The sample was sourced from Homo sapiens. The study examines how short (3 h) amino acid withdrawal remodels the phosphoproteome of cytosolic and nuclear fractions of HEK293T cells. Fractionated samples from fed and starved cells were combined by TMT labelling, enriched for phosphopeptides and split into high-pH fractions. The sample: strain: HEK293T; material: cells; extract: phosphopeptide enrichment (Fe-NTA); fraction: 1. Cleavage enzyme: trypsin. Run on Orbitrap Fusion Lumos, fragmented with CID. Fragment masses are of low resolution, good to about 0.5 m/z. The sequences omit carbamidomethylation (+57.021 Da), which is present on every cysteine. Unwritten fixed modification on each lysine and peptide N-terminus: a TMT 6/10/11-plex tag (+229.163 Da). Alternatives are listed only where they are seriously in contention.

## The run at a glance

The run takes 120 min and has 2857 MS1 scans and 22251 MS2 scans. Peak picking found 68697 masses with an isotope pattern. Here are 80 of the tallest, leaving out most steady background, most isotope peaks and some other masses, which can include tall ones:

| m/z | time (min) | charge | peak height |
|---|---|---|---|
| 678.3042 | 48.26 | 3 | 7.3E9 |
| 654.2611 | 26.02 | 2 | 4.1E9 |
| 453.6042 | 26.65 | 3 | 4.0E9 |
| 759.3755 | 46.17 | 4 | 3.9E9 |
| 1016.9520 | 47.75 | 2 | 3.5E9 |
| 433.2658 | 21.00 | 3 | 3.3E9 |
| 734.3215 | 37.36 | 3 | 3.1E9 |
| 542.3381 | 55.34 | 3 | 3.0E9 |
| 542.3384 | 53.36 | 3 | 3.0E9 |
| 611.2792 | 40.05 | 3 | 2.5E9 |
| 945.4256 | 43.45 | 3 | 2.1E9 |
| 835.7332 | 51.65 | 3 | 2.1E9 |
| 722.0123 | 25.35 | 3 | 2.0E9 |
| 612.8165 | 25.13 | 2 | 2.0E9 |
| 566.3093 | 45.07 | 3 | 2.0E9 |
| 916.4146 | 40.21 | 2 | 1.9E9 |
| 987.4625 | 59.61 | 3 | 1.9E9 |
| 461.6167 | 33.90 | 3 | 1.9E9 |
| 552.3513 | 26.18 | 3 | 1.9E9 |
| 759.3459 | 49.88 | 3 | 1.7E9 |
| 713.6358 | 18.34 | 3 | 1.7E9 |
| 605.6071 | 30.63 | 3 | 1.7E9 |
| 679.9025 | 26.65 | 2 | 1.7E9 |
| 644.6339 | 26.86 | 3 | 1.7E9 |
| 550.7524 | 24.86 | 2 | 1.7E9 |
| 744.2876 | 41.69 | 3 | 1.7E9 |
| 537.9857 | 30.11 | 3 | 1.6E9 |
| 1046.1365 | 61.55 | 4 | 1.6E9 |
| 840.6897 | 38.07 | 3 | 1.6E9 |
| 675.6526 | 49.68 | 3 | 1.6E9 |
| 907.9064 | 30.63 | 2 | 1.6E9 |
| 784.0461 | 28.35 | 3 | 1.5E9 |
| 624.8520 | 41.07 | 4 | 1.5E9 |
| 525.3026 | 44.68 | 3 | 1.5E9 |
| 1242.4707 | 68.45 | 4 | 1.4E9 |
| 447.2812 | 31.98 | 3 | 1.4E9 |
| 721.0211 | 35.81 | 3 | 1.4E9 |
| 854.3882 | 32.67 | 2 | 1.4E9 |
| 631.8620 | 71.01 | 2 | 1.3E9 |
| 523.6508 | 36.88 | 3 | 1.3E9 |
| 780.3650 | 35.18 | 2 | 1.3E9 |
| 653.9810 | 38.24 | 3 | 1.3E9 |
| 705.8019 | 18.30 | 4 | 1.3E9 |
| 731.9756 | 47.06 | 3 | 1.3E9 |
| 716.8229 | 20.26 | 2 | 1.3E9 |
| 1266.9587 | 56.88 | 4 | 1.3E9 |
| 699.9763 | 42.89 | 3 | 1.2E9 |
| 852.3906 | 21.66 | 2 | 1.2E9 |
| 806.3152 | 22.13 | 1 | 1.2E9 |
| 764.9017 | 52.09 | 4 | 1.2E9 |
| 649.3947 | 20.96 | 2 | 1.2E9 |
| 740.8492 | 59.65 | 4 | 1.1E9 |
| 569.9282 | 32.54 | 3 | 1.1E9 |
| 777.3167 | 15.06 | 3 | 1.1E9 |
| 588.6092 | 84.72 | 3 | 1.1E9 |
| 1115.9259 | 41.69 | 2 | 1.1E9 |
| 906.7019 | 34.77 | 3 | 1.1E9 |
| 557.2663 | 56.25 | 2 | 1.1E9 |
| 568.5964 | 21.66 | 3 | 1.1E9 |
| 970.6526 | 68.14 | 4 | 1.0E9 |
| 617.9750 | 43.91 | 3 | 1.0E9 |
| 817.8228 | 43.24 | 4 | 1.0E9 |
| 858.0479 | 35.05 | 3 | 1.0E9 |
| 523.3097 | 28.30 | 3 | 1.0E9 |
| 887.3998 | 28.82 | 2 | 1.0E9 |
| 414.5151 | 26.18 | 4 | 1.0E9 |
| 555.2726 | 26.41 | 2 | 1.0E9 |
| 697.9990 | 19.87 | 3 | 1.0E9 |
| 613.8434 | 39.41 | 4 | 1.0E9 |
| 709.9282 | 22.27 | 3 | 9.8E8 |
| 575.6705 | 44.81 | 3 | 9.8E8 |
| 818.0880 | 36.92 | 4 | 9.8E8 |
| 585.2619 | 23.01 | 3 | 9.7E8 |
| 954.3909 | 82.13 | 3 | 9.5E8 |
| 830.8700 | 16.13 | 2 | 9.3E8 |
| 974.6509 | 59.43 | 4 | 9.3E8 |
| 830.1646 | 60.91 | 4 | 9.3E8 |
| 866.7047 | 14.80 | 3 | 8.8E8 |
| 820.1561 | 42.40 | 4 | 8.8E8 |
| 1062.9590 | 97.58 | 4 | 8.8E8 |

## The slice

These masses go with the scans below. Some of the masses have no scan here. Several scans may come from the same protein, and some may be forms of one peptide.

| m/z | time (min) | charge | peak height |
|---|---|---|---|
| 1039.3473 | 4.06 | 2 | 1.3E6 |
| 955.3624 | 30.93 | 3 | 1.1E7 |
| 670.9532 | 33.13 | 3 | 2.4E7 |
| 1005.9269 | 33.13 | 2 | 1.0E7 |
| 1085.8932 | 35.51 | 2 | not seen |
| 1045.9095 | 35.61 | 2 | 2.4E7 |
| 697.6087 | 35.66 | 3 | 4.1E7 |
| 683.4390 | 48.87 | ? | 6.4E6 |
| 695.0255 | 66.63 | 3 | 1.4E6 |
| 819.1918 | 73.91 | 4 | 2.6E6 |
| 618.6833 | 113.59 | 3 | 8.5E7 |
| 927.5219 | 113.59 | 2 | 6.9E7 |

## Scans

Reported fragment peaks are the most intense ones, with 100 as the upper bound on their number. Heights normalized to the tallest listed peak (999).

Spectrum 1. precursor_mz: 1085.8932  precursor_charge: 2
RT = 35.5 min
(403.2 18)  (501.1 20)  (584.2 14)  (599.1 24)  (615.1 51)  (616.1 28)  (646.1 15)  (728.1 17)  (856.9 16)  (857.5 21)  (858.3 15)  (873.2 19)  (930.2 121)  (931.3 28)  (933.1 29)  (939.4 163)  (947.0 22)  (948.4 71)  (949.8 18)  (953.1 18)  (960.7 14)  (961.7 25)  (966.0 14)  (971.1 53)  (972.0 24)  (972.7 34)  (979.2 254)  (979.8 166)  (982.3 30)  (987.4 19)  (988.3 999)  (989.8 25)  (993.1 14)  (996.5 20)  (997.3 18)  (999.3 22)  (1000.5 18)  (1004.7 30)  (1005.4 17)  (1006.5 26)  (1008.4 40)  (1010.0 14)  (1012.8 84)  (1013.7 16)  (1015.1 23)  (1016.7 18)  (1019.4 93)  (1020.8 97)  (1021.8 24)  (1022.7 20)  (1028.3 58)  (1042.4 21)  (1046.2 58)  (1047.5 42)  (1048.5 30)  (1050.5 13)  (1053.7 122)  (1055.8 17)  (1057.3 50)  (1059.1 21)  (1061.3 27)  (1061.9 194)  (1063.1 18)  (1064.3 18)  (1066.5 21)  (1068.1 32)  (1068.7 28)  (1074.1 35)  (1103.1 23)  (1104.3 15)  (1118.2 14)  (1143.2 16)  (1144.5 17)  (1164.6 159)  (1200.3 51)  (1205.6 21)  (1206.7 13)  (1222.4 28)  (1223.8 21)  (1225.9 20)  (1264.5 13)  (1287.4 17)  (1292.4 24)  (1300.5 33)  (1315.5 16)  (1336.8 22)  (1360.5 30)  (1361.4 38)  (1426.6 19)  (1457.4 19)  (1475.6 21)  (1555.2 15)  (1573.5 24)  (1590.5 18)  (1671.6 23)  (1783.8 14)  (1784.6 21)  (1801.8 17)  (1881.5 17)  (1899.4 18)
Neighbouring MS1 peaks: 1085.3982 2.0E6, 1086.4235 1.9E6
Identified fragments:
615.1,y5
1046.2,y8
1200.3,y10
599.1,b3
971.1,b6
1222.4,b9
1881.5,b14
873.2,b6-H3PO4
930.2,b7-H3PO4
1361.4,a10
931.3,b7-H3PO4 M+1
972.0,b6 M+1
Putative IDs:
- SS[Phospho]DEENGPPS[Phospho]S[Phospho]PDLDR (low, 45%)
- S[Phospho]SDEENGPPS[Phospho]S[Phospho]PDLDR (low, 45%)
Protein: Proline-rich AKT1 substrate 1 (AKT1S1, Q96B36)

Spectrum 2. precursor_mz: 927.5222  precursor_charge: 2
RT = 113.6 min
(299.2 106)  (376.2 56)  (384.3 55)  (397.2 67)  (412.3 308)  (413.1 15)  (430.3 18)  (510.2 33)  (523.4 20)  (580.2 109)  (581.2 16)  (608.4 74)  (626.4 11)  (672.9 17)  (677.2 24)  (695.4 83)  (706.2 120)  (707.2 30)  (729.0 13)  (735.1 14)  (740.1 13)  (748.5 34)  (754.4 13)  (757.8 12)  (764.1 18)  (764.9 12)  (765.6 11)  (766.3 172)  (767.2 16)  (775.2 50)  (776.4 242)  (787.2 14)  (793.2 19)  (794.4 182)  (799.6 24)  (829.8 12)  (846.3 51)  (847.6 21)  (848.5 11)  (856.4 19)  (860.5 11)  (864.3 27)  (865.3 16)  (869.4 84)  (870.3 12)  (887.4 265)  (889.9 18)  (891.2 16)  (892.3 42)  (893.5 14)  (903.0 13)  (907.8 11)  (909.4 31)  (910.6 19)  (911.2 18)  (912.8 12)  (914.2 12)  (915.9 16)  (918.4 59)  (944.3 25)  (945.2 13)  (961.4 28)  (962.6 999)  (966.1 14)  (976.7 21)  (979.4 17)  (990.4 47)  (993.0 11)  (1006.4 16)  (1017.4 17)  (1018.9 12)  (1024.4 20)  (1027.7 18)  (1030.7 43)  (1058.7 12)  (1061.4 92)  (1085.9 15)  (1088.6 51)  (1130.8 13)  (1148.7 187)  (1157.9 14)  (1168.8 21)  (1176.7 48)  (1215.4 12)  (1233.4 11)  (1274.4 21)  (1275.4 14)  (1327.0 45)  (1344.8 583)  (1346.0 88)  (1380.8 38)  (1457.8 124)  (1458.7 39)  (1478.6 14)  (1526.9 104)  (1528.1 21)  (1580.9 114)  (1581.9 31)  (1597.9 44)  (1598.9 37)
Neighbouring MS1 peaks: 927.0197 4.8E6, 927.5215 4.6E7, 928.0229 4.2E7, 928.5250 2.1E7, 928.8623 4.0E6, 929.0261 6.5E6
Identified fragments:
376.2,y1
580.2,y3
766.3,y4
962.6,y6
1061.4,y7
1148.7,y8
1344.8,y10
1457.8,y11
397.2,b1
510.2,b2
706.2,b4
892.3,b6
1088.6,b8
1274.4,b9
748.5,y4-H2O
412.3,b2-H3PO4
608.4,b4-H3PO4
695.4,b5-H3PO4
775.2,b5-H2O
776.4,b5-NH3
794.4,b6-H3PO4
990.4,b8-H3PO4
1176.7,b9-H3PO4
1380.8,b11-H3PO4
961.4,a7
918.4,precursor-H2O++
581.2,y3 M+1
707.2,b4 M+1
767.2,y4 M+1
893.5,b6 M+1
1275.4,b9 M+1
1458.7,y11 M+1
Putative IDs:
- S[Phospho]LPVSVPVWGFK (high, 99%)
Protein: Proline-rich AKT1 substrate 1 (AKT1S1, Q96B36)

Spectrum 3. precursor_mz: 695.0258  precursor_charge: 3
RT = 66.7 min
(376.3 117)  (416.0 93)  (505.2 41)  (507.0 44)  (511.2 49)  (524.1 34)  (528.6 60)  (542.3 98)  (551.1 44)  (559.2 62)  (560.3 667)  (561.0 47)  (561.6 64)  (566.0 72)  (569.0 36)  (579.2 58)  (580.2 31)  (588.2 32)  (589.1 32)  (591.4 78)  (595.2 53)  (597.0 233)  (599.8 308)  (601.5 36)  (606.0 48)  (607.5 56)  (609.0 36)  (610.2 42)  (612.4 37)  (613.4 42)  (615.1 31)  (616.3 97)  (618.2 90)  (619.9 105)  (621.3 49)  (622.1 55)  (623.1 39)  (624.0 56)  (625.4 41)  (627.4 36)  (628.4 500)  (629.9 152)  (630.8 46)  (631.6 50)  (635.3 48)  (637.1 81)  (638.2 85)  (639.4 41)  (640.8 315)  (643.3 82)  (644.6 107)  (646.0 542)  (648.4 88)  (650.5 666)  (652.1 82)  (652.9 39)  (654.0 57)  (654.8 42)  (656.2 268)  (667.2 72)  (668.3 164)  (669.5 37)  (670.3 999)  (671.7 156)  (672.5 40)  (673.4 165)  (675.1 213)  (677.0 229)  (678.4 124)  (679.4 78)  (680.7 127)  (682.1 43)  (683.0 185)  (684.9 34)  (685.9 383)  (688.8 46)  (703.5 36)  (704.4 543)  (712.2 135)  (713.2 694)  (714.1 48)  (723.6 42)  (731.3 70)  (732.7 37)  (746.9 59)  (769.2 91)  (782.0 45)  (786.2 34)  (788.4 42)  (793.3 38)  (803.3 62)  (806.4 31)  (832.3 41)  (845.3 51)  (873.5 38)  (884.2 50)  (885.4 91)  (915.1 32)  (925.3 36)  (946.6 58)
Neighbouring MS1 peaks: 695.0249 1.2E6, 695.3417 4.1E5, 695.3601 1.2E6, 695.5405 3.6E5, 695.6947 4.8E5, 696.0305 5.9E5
Identified fragments:
376.3,y1
560.3,y3
885.4,y6
677.0,y10++
505.2,b2
618.2,b3
946.6,b6
599.8,b8++
628.4,b9++
671.7,b10++
643.3,y4-H3PO4
713.2,b11-H3PO4++
542.3,b7++ or y3-H2O
Putative IDs:
- QFILTNHDGST[Phospho]PSK (low, 60%)
Protein: Nuclear receptor subfamily 2 group C member 1 (NR2C1, P13056), if the peptide is right

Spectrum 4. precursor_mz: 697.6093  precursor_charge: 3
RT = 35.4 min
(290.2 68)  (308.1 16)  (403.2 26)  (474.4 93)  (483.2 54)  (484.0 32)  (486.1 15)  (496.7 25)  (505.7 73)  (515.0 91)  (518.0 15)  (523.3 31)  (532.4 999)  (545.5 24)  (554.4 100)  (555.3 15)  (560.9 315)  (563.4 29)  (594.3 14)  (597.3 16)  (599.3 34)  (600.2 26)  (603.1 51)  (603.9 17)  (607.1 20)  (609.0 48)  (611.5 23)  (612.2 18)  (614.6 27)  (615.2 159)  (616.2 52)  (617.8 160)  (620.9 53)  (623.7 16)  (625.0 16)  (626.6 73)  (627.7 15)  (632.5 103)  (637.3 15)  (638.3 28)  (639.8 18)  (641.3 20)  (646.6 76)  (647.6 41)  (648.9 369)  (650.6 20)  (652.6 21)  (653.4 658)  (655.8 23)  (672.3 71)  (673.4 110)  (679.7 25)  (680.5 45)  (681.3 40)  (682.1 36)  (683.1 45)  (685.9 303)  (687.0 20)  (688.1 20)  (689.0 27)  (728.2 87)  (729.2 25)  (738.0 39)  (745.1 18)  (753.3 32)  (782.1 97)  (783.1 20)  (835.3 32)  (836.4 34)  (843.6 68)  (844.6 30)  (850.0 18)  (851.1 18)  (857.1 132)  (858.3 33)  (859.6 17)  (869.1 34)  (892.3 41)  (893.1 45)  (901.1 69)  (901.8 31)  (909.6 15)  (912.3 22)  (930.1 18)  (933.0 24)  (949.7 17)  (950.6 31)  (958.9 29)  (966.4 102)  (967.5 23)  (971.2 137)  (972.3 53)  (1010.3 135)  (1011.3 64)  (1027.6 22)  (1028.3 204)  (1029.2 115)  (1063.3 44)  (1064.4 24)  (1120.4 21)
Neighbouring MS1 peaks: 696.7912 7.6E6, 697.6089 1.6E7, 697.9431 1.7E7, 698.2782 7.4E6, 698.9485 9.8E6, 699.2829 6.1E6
Identified fragments:
403.2,y3
615.2,y5
782.1,y6
966.4,y8
1063.3,y9
532.4,y9++
1120.4,y10
560.9,y10++
617.8,y11++
728.2,b4
857.1,b5
971.2,b6
1028.3,b7
673.4,y12-H2O++
1010.3,b7-H2O
616.2,y5 M+1
729.2,b4 M+1
783.1,y6 M+1
858.3,b5 M+1
967.5,y8 M+1
972.3,b6 M+1
1029.2,b7 M+1
1064.4,y9 M+1
Putative IDs:
- SS[Phospho]DEENGPPSS[Phospho]PDLDR (low, 50%)
- S[Phospho]SDEENGPPSS[Phospho]PDLDR (low, 40%)
- SS[Phospho]DEENGPPS[Phospho]SPDLDR (very low, 5%)
Protein: Proline-rich AKT1 substrate 1 (AKT1S1, Q96B36)

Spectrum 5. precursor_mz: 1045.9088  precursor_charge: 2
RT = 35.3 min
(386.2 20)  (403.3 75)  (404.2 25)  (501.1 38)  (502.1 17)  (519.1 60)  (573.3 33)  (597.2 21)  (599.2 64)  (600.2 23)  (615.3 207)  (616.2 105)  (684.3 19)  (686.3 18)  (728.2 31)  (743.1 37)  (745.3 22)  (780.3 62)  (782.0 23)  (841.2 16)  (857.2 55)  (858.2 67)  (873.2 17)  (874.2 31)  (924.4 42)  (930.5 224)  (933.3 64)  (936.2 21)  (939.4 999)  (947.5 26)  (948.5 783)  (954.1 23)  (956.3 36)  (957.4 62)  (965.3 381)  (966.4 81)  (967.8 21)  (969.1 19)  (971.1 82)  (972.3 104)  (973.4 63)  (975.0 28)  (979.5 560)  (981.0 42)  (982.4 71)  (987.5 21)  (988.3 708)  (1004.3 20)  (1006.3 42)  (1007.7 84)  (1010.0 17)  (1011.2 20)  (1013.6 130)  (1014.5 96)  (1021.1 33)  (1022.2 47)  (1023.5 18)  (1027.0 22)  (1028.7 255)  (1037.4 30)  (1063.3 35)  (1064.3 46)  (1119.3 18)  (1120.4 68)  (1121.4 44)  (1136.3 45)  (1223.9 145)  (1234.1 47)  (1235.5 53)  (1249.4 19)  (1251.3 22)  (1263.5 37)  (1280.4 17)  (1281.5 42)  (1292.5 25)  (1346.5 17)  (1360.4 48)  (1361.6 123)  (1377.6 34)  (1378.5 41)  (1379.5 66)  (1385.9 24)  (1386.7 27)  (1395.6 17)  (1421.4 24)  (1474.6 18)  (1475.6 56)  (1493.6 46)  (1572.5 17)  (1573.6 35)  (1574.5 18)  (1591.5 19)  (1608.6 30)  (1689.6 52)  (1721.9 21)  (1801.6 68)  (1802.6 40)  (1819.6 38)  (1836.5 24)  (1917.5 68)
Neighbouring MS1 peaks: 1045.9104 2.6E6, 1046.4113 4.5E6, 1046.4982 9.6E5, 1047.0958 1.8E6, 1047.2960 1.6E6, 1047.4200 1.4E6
Identified fragments:
403.3,y3
615.3,y5
966.4,y8
1120.4,y10
599.2,b3
728.2,b4
857.2,b5
1573.6,b12
1801.6,b14
597.2,y5-H2O
684.3,y6-H3PO4
965.3,y9-H3PO4
1474.6,y13-H2O
386.2,b2-H3PO4
930.5,b7-H3PO4
1292.5,b10-NH3
1378.5,b11-H3PO4
1281.5,a10
404.2,y3 M+1
600.2,b3 M+1
616.2,y5 M+1
1121.4,y10 M+1
1574.5,b12 M+1
1802.6,b14 M+1
Putative IDs:
- SS[Phospho]DEENGPPSS[Phospho]PDLDR (low, 55%)
- S[Phospho]SDEENGPPSS[Phospho]PDLDR (low, 40%)
Protein: Proline-rich AKT1 substrate 1 (AKT1S1, Q96B36)

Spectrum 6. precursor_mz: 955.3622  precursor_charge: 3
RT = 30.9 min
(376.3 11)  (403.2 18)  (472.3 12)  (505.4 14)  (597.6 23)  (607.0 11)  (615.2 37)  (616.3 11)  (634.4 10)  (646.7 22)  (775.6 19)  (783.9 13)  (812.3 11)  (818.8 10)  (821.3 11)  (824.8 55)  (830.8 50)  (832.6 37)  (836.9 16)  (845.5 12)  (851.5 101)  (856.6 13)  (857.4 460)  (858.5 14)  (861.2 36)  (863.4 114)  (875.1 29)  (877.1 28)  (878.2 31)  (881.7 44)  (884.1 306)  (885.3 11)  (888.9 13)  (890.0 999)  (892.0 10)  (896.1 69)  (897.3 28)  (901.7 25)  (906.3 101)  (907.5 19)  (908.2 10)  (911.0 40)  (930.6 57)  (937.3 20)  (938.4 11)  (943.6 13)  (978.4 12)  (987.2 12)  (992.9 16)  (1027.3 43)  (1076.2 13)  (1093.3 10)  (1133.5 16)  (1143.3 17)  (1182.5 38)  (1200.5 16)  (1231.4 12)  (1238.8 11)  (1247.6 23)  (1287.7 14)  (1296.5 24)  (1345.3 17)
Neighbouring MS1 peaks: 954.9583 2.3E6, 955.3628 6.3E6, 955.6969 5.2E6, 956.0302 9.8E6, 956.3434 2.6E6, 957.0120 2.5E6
Identified fragments:
615.2,y5
646.7,b8++
851.5,y7-H3PO4
Putative IDs:
- RTEARS[Phospho]S[Phospho]DEENGPPS[Phospho]S[Phospho]PDLDR (low, 50%)
- RT[Phospho]EARSS[Phospho]DEENGPPS[Phospho]S[Phospho]PDLDR (very low, 25%)
- RT[Phospho]EARS[Phospho]SDEENGPPS[Phospho]S[Phospho]PDLDR (very low, 10%)
Protein: Proline-rich AKT1 substrate 1 (AKT1S1, Q96B36)

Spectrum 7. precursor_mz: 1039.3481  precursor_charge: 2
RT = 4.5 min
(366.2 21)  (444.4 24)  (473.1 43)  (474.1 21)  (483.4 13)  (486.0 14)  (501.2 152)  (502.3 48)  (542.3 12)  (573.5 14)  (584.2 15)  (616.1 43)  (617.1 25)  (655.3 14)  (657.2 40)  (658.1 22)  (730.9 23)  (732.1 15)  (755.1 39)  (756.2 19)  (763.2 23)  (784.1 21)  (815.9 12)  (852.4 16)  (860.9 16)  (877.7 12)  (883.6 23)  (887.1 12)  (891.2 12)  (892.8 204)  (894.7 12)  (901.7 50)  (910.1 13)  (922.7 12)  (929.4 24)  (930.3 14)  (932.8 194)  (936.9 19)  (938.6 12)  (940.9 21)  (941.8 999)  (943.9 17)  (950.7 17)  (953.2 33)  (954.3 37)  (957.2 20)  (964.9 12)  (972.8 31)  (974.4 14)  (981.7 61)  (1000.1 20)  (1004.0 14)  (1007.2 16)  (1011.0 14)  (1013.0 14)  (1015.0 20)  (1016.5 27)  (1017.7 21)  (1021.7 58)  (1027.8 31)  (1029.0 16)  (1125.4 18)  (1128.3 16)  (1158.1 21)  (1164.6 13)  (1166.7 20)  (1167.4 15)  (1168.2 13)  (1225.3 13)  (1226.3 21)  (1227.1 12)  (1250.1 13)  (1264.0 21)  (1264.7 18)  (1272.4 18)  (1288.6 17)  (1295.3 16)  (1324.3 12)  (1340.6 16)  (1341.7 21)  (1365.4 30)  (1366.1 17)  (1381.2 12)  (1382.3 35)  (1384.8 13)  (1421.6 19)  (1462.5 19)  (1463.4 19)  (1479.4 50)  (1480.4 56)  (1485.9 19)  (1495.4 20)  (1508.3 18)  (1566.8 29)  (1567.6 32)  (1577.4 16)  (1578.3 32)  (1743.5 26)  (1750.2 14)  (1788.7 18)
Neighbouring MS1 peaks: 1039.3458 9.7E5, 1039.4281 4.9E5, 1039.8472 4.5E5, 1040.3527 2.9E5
Identified fragments:
501.2,y5
616.1,y6
366.2,y7++
473.1,b2
755.1,b4
929.4,y9-H3PO4
657.2,b4-H3PO4
953.2,b6-H3PO4
1479.4,b10-H3PO4
502.3,y5 M+1
658.1,b4-H3PO4 M+1
756.2,b4 M+1
930.3,y9-H3PO4 M+1
1480.4,b10-H3PO4 M+1
Putative IDs:
- QDS[Phospho]DS[Phospho]ES[Phospho]EDDGPTAR (fairly high, 90%)
Protein: Protein SDA1 homolog (SDAD1, Q9NVU7)

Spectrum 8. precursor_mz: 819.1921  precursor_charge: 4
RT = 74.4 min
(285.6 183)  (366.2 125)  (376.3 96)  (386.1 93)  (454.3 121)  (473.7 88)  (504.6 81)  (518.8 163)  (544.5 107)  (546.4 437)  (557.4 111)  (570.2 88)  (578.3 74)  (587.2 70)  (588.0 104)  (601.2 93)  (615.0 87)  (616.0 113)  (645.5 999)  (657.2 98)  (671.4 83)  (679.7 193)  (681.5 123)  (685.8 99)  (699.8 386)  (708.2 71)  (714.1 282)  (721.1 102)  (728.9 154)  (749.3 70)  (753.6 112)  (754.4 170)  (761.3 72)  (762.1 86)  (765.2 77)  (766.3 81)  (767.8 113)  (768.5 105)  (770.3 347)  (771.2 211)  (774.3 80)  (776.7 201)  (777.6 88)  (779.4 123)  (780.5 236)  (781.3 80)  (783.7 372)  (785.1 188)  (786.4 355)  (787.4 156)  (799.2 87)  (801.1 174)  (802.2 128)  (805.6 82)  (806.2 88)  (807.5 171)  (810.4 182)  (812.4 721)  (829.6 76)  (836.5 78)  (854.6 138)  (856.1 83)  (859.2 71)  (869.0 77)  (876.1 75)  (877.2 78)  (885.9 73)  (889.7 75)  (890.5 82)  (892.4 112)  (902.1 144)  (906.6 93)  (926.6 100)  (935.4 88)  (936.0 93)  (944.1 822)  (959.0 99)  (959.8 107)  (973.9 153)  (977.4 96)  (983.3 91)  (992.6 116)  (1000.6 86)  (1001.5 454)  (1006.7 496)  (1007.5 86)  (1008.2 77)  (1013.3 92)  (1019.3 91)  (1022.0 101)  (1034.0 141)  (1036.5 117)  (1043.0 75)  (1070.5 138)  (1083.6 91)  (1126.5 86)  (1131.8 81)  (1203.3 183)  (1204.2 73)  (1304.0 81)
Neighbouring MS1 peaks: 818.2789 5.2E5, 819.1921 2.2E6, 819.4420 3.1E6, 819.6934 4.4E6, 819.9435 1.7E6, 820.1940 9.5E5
Identified fragments:
557.4,y5
810.4,y7
546.4,y10++
645.5,y12++
544.5,b4
1036.5,b9
616.0,b11++
699.8,b13++
812.4,b15++
944.1,b18-H3PO4++
1043.0,b20-H3PO4++
1001.5,b29-H3PO4+++
770.3,y23-H3PO4+++ or y22+++
973.9,y18++ or y19-H3PO4++
Putative IDs:
- AATAARPPAPPPAPQPPS[Phospho]PTPSPPRPTLAR (fairly high, 90%)
- AATAARPPAPPPAPQPPSPT[Phospho]PSPPRPTLAR (very low, 10%)
Protein: Proline-rich AKT1 substrate 1 (AKT1S1, Q96B36)

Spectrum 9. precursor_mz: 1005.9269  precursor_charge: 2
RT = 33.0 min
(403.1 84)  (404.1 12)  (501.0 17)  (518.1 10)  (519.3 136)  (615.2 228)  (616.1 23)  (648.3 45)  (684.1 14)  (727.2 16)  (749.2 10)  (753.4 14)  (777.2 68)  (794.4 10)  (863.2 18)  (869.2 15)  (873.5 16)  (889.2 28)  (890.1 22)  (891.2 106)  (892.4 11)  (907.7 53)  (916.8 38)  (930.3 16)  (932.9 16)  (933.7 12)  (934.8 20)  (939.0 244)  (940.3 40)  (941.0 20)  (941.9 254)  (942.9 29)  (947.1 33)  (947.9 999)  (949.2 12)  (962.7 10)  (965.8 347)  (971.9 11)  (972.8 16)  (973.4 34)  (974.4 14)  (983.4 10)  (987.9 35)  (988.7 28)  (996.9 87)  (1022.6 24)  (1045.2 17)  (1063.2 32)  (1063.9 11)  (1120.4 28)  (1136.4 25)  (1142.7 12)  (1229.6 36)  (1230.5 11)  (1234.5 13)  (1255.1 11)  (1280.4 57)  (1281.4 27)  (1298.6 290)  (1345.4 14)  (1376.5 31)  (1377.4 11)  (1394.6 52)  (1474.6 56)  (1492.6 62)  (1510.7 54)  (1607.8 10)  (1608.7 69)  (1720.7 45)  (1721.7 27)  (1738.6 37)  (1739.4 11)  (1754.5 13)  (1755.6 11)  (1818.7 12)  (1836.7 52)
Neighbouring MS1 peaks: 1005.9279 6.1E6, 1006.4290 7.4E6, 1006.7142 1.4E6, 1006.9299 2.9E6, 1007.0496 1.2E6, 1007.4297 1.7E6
Identified fragments:
403.1,y3
615.2,y5
1063.2,y9
1120.4,y10
1492.6,y13
519.3,b3
648.3,b4
777.2,b5
891.2,b6
1229.6,b10
1608.7,b13
1836.7,b15
1022.6,y10-H3PO4
1136.4,y11-H3PO4
1394.6,y13-H3PO4
1474.6,y13-H2O
1298.6,b11-H3PO4
1510.7,b13-H3PO4
1738.6,b15-H3PO4
996.9,precursor-H2O++
616.1,y5 M+1
1230.5,b10 M+1
1739.4,b15-H3PO4 M+1
Putative IDs:
- SSDEENGPPSS[Phospho]PDLDR (high, 98%)
Protein: Proline-rich AKT1 substrate 1 (AKT1S1, Q96B36)

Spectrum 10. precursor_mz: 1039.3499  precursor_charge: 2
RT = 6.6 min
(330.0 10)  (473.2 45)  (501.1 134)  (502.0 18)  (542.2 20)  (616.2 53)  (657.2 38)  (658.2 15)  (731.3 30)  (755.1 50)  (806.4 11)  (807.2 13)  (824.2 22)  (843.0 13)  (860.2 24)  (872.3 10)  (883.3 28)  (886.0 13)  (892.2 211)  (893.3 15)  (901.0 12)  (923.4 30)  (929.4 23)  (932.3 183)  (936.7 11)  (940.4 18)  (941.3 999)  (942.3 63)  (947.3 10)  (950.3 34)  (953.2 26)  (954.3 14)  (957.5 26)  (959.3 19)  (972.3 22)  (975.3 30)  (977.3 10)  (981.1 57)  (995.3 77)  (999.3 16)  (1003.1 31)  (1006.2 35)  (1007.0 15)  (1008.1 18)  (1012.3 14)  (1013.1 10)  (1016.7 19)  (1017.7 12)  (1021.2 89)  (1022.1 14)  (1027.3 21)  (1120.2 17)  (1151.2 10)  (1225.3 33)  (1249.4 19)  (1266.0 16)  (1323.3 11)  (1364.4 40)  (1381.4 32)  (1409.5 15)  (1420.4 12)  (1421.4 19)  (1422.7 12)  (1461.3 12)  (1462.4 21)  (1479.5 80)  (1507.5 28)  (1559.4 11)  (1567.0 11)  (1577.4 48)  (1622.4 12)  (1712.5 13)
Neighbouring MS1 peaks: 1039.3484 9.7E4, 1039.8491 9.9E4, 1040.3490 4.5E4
Same precursor as scan 7, but 2 min later. Recurring here: scan 7's b2, b4, y5 and y6.
Identified fragments:
501.1,y5
616.2,y6
731.3,y7
860.2,y8
1027.3,y9
473.2,b2
755.1,b4
1462.4,b9
1577.4,b10
929.4,y9-H3PO4
1225.3,y11-H3PO4
1507.5,y13-H3PO4
1622.4,y14-H3PO4
542.2,b3-H3PO4
657.2,b4-H3PO4
824.2,b5-H3PO4
953.2,b6-H3PO4
1120.2,b7-H3PO4
1249.4,b8-H3PO4
1364.4,b9-H3PO4
1479.5,b10-H3PO4
502.0,y5 M+1
658.2,b4-H3PO4 M+1
954.3,b6-H3PO4 M+1
Putative IDs:
- QDS[Phospho]DS[Phospho]ES[Phospho]EDDGPTAR (high, 98%)
Protein: Protein SDA1 homolog (SDAD1, Q9NVU7)

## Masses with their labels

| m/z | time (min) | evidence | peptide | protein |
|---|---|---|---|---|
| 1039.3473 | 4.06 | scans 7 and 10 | QDS[Phospho]DS[Phospho]ES[Phospho]EDDGPTAR | SDAD1 |
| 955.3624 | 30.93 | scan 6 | RTEARS[Phospho]S[Phospho]DEENGPPS[Phospho]S[Phospho]PDLDR (site uncertain) | AKT1S1 |
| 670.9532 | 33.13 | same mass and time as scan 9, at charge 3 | SSDEENGPPSS[Phospho]PDLDR | AKT1S1 |
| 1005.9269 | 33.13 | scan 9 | SSDEENGPPSS[Phospho]PDLDR | AKT1S1 |
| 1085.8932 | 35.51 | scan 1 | SS[Phospho]DEENGPPS[Phospho]S[Phospho]PDLDR (site uncertain) | AKT1S1 |
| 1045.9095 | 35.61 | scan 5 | SS[Phospho]DEENGPPSS[Phospho]PDLDR (site uncertain) | AKT1S1 |
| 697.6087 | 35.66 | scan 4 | SS[Phospho]DEENGPPSS[Phospho]PDLDR (site uncertain) | AKT1S1 |
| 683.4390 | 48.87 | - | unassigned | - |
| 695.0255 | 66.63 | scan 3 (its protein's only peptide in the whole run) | QFILTNHDGST[Phospho]PSK (uncertain) | NR2C1, if the peptide is right (rests on one peptide) |
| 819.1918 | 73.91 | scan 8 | AATAARPPAPPPAPQPPS[Phospho]PTPSPPRPTLAR (site uncertain) | AKT1S1 |
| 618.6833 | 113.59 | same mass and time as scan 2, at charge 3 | S[Phospho]LPVSVPVWGFK | AKT1S1 |
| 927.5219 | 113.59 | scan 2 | S[Phospho]LPVSVPVWGFK | AKT1S1 |

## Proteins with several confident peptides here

- Scans 1, 2, 4, 5, 6, 8 and 9: 4 peptides of Proline-rich AKT1 substrate 1 (AKT1S1, Q96B36). These scans cover residues 71-100, 183-194 and 197-217 of its 256 residues.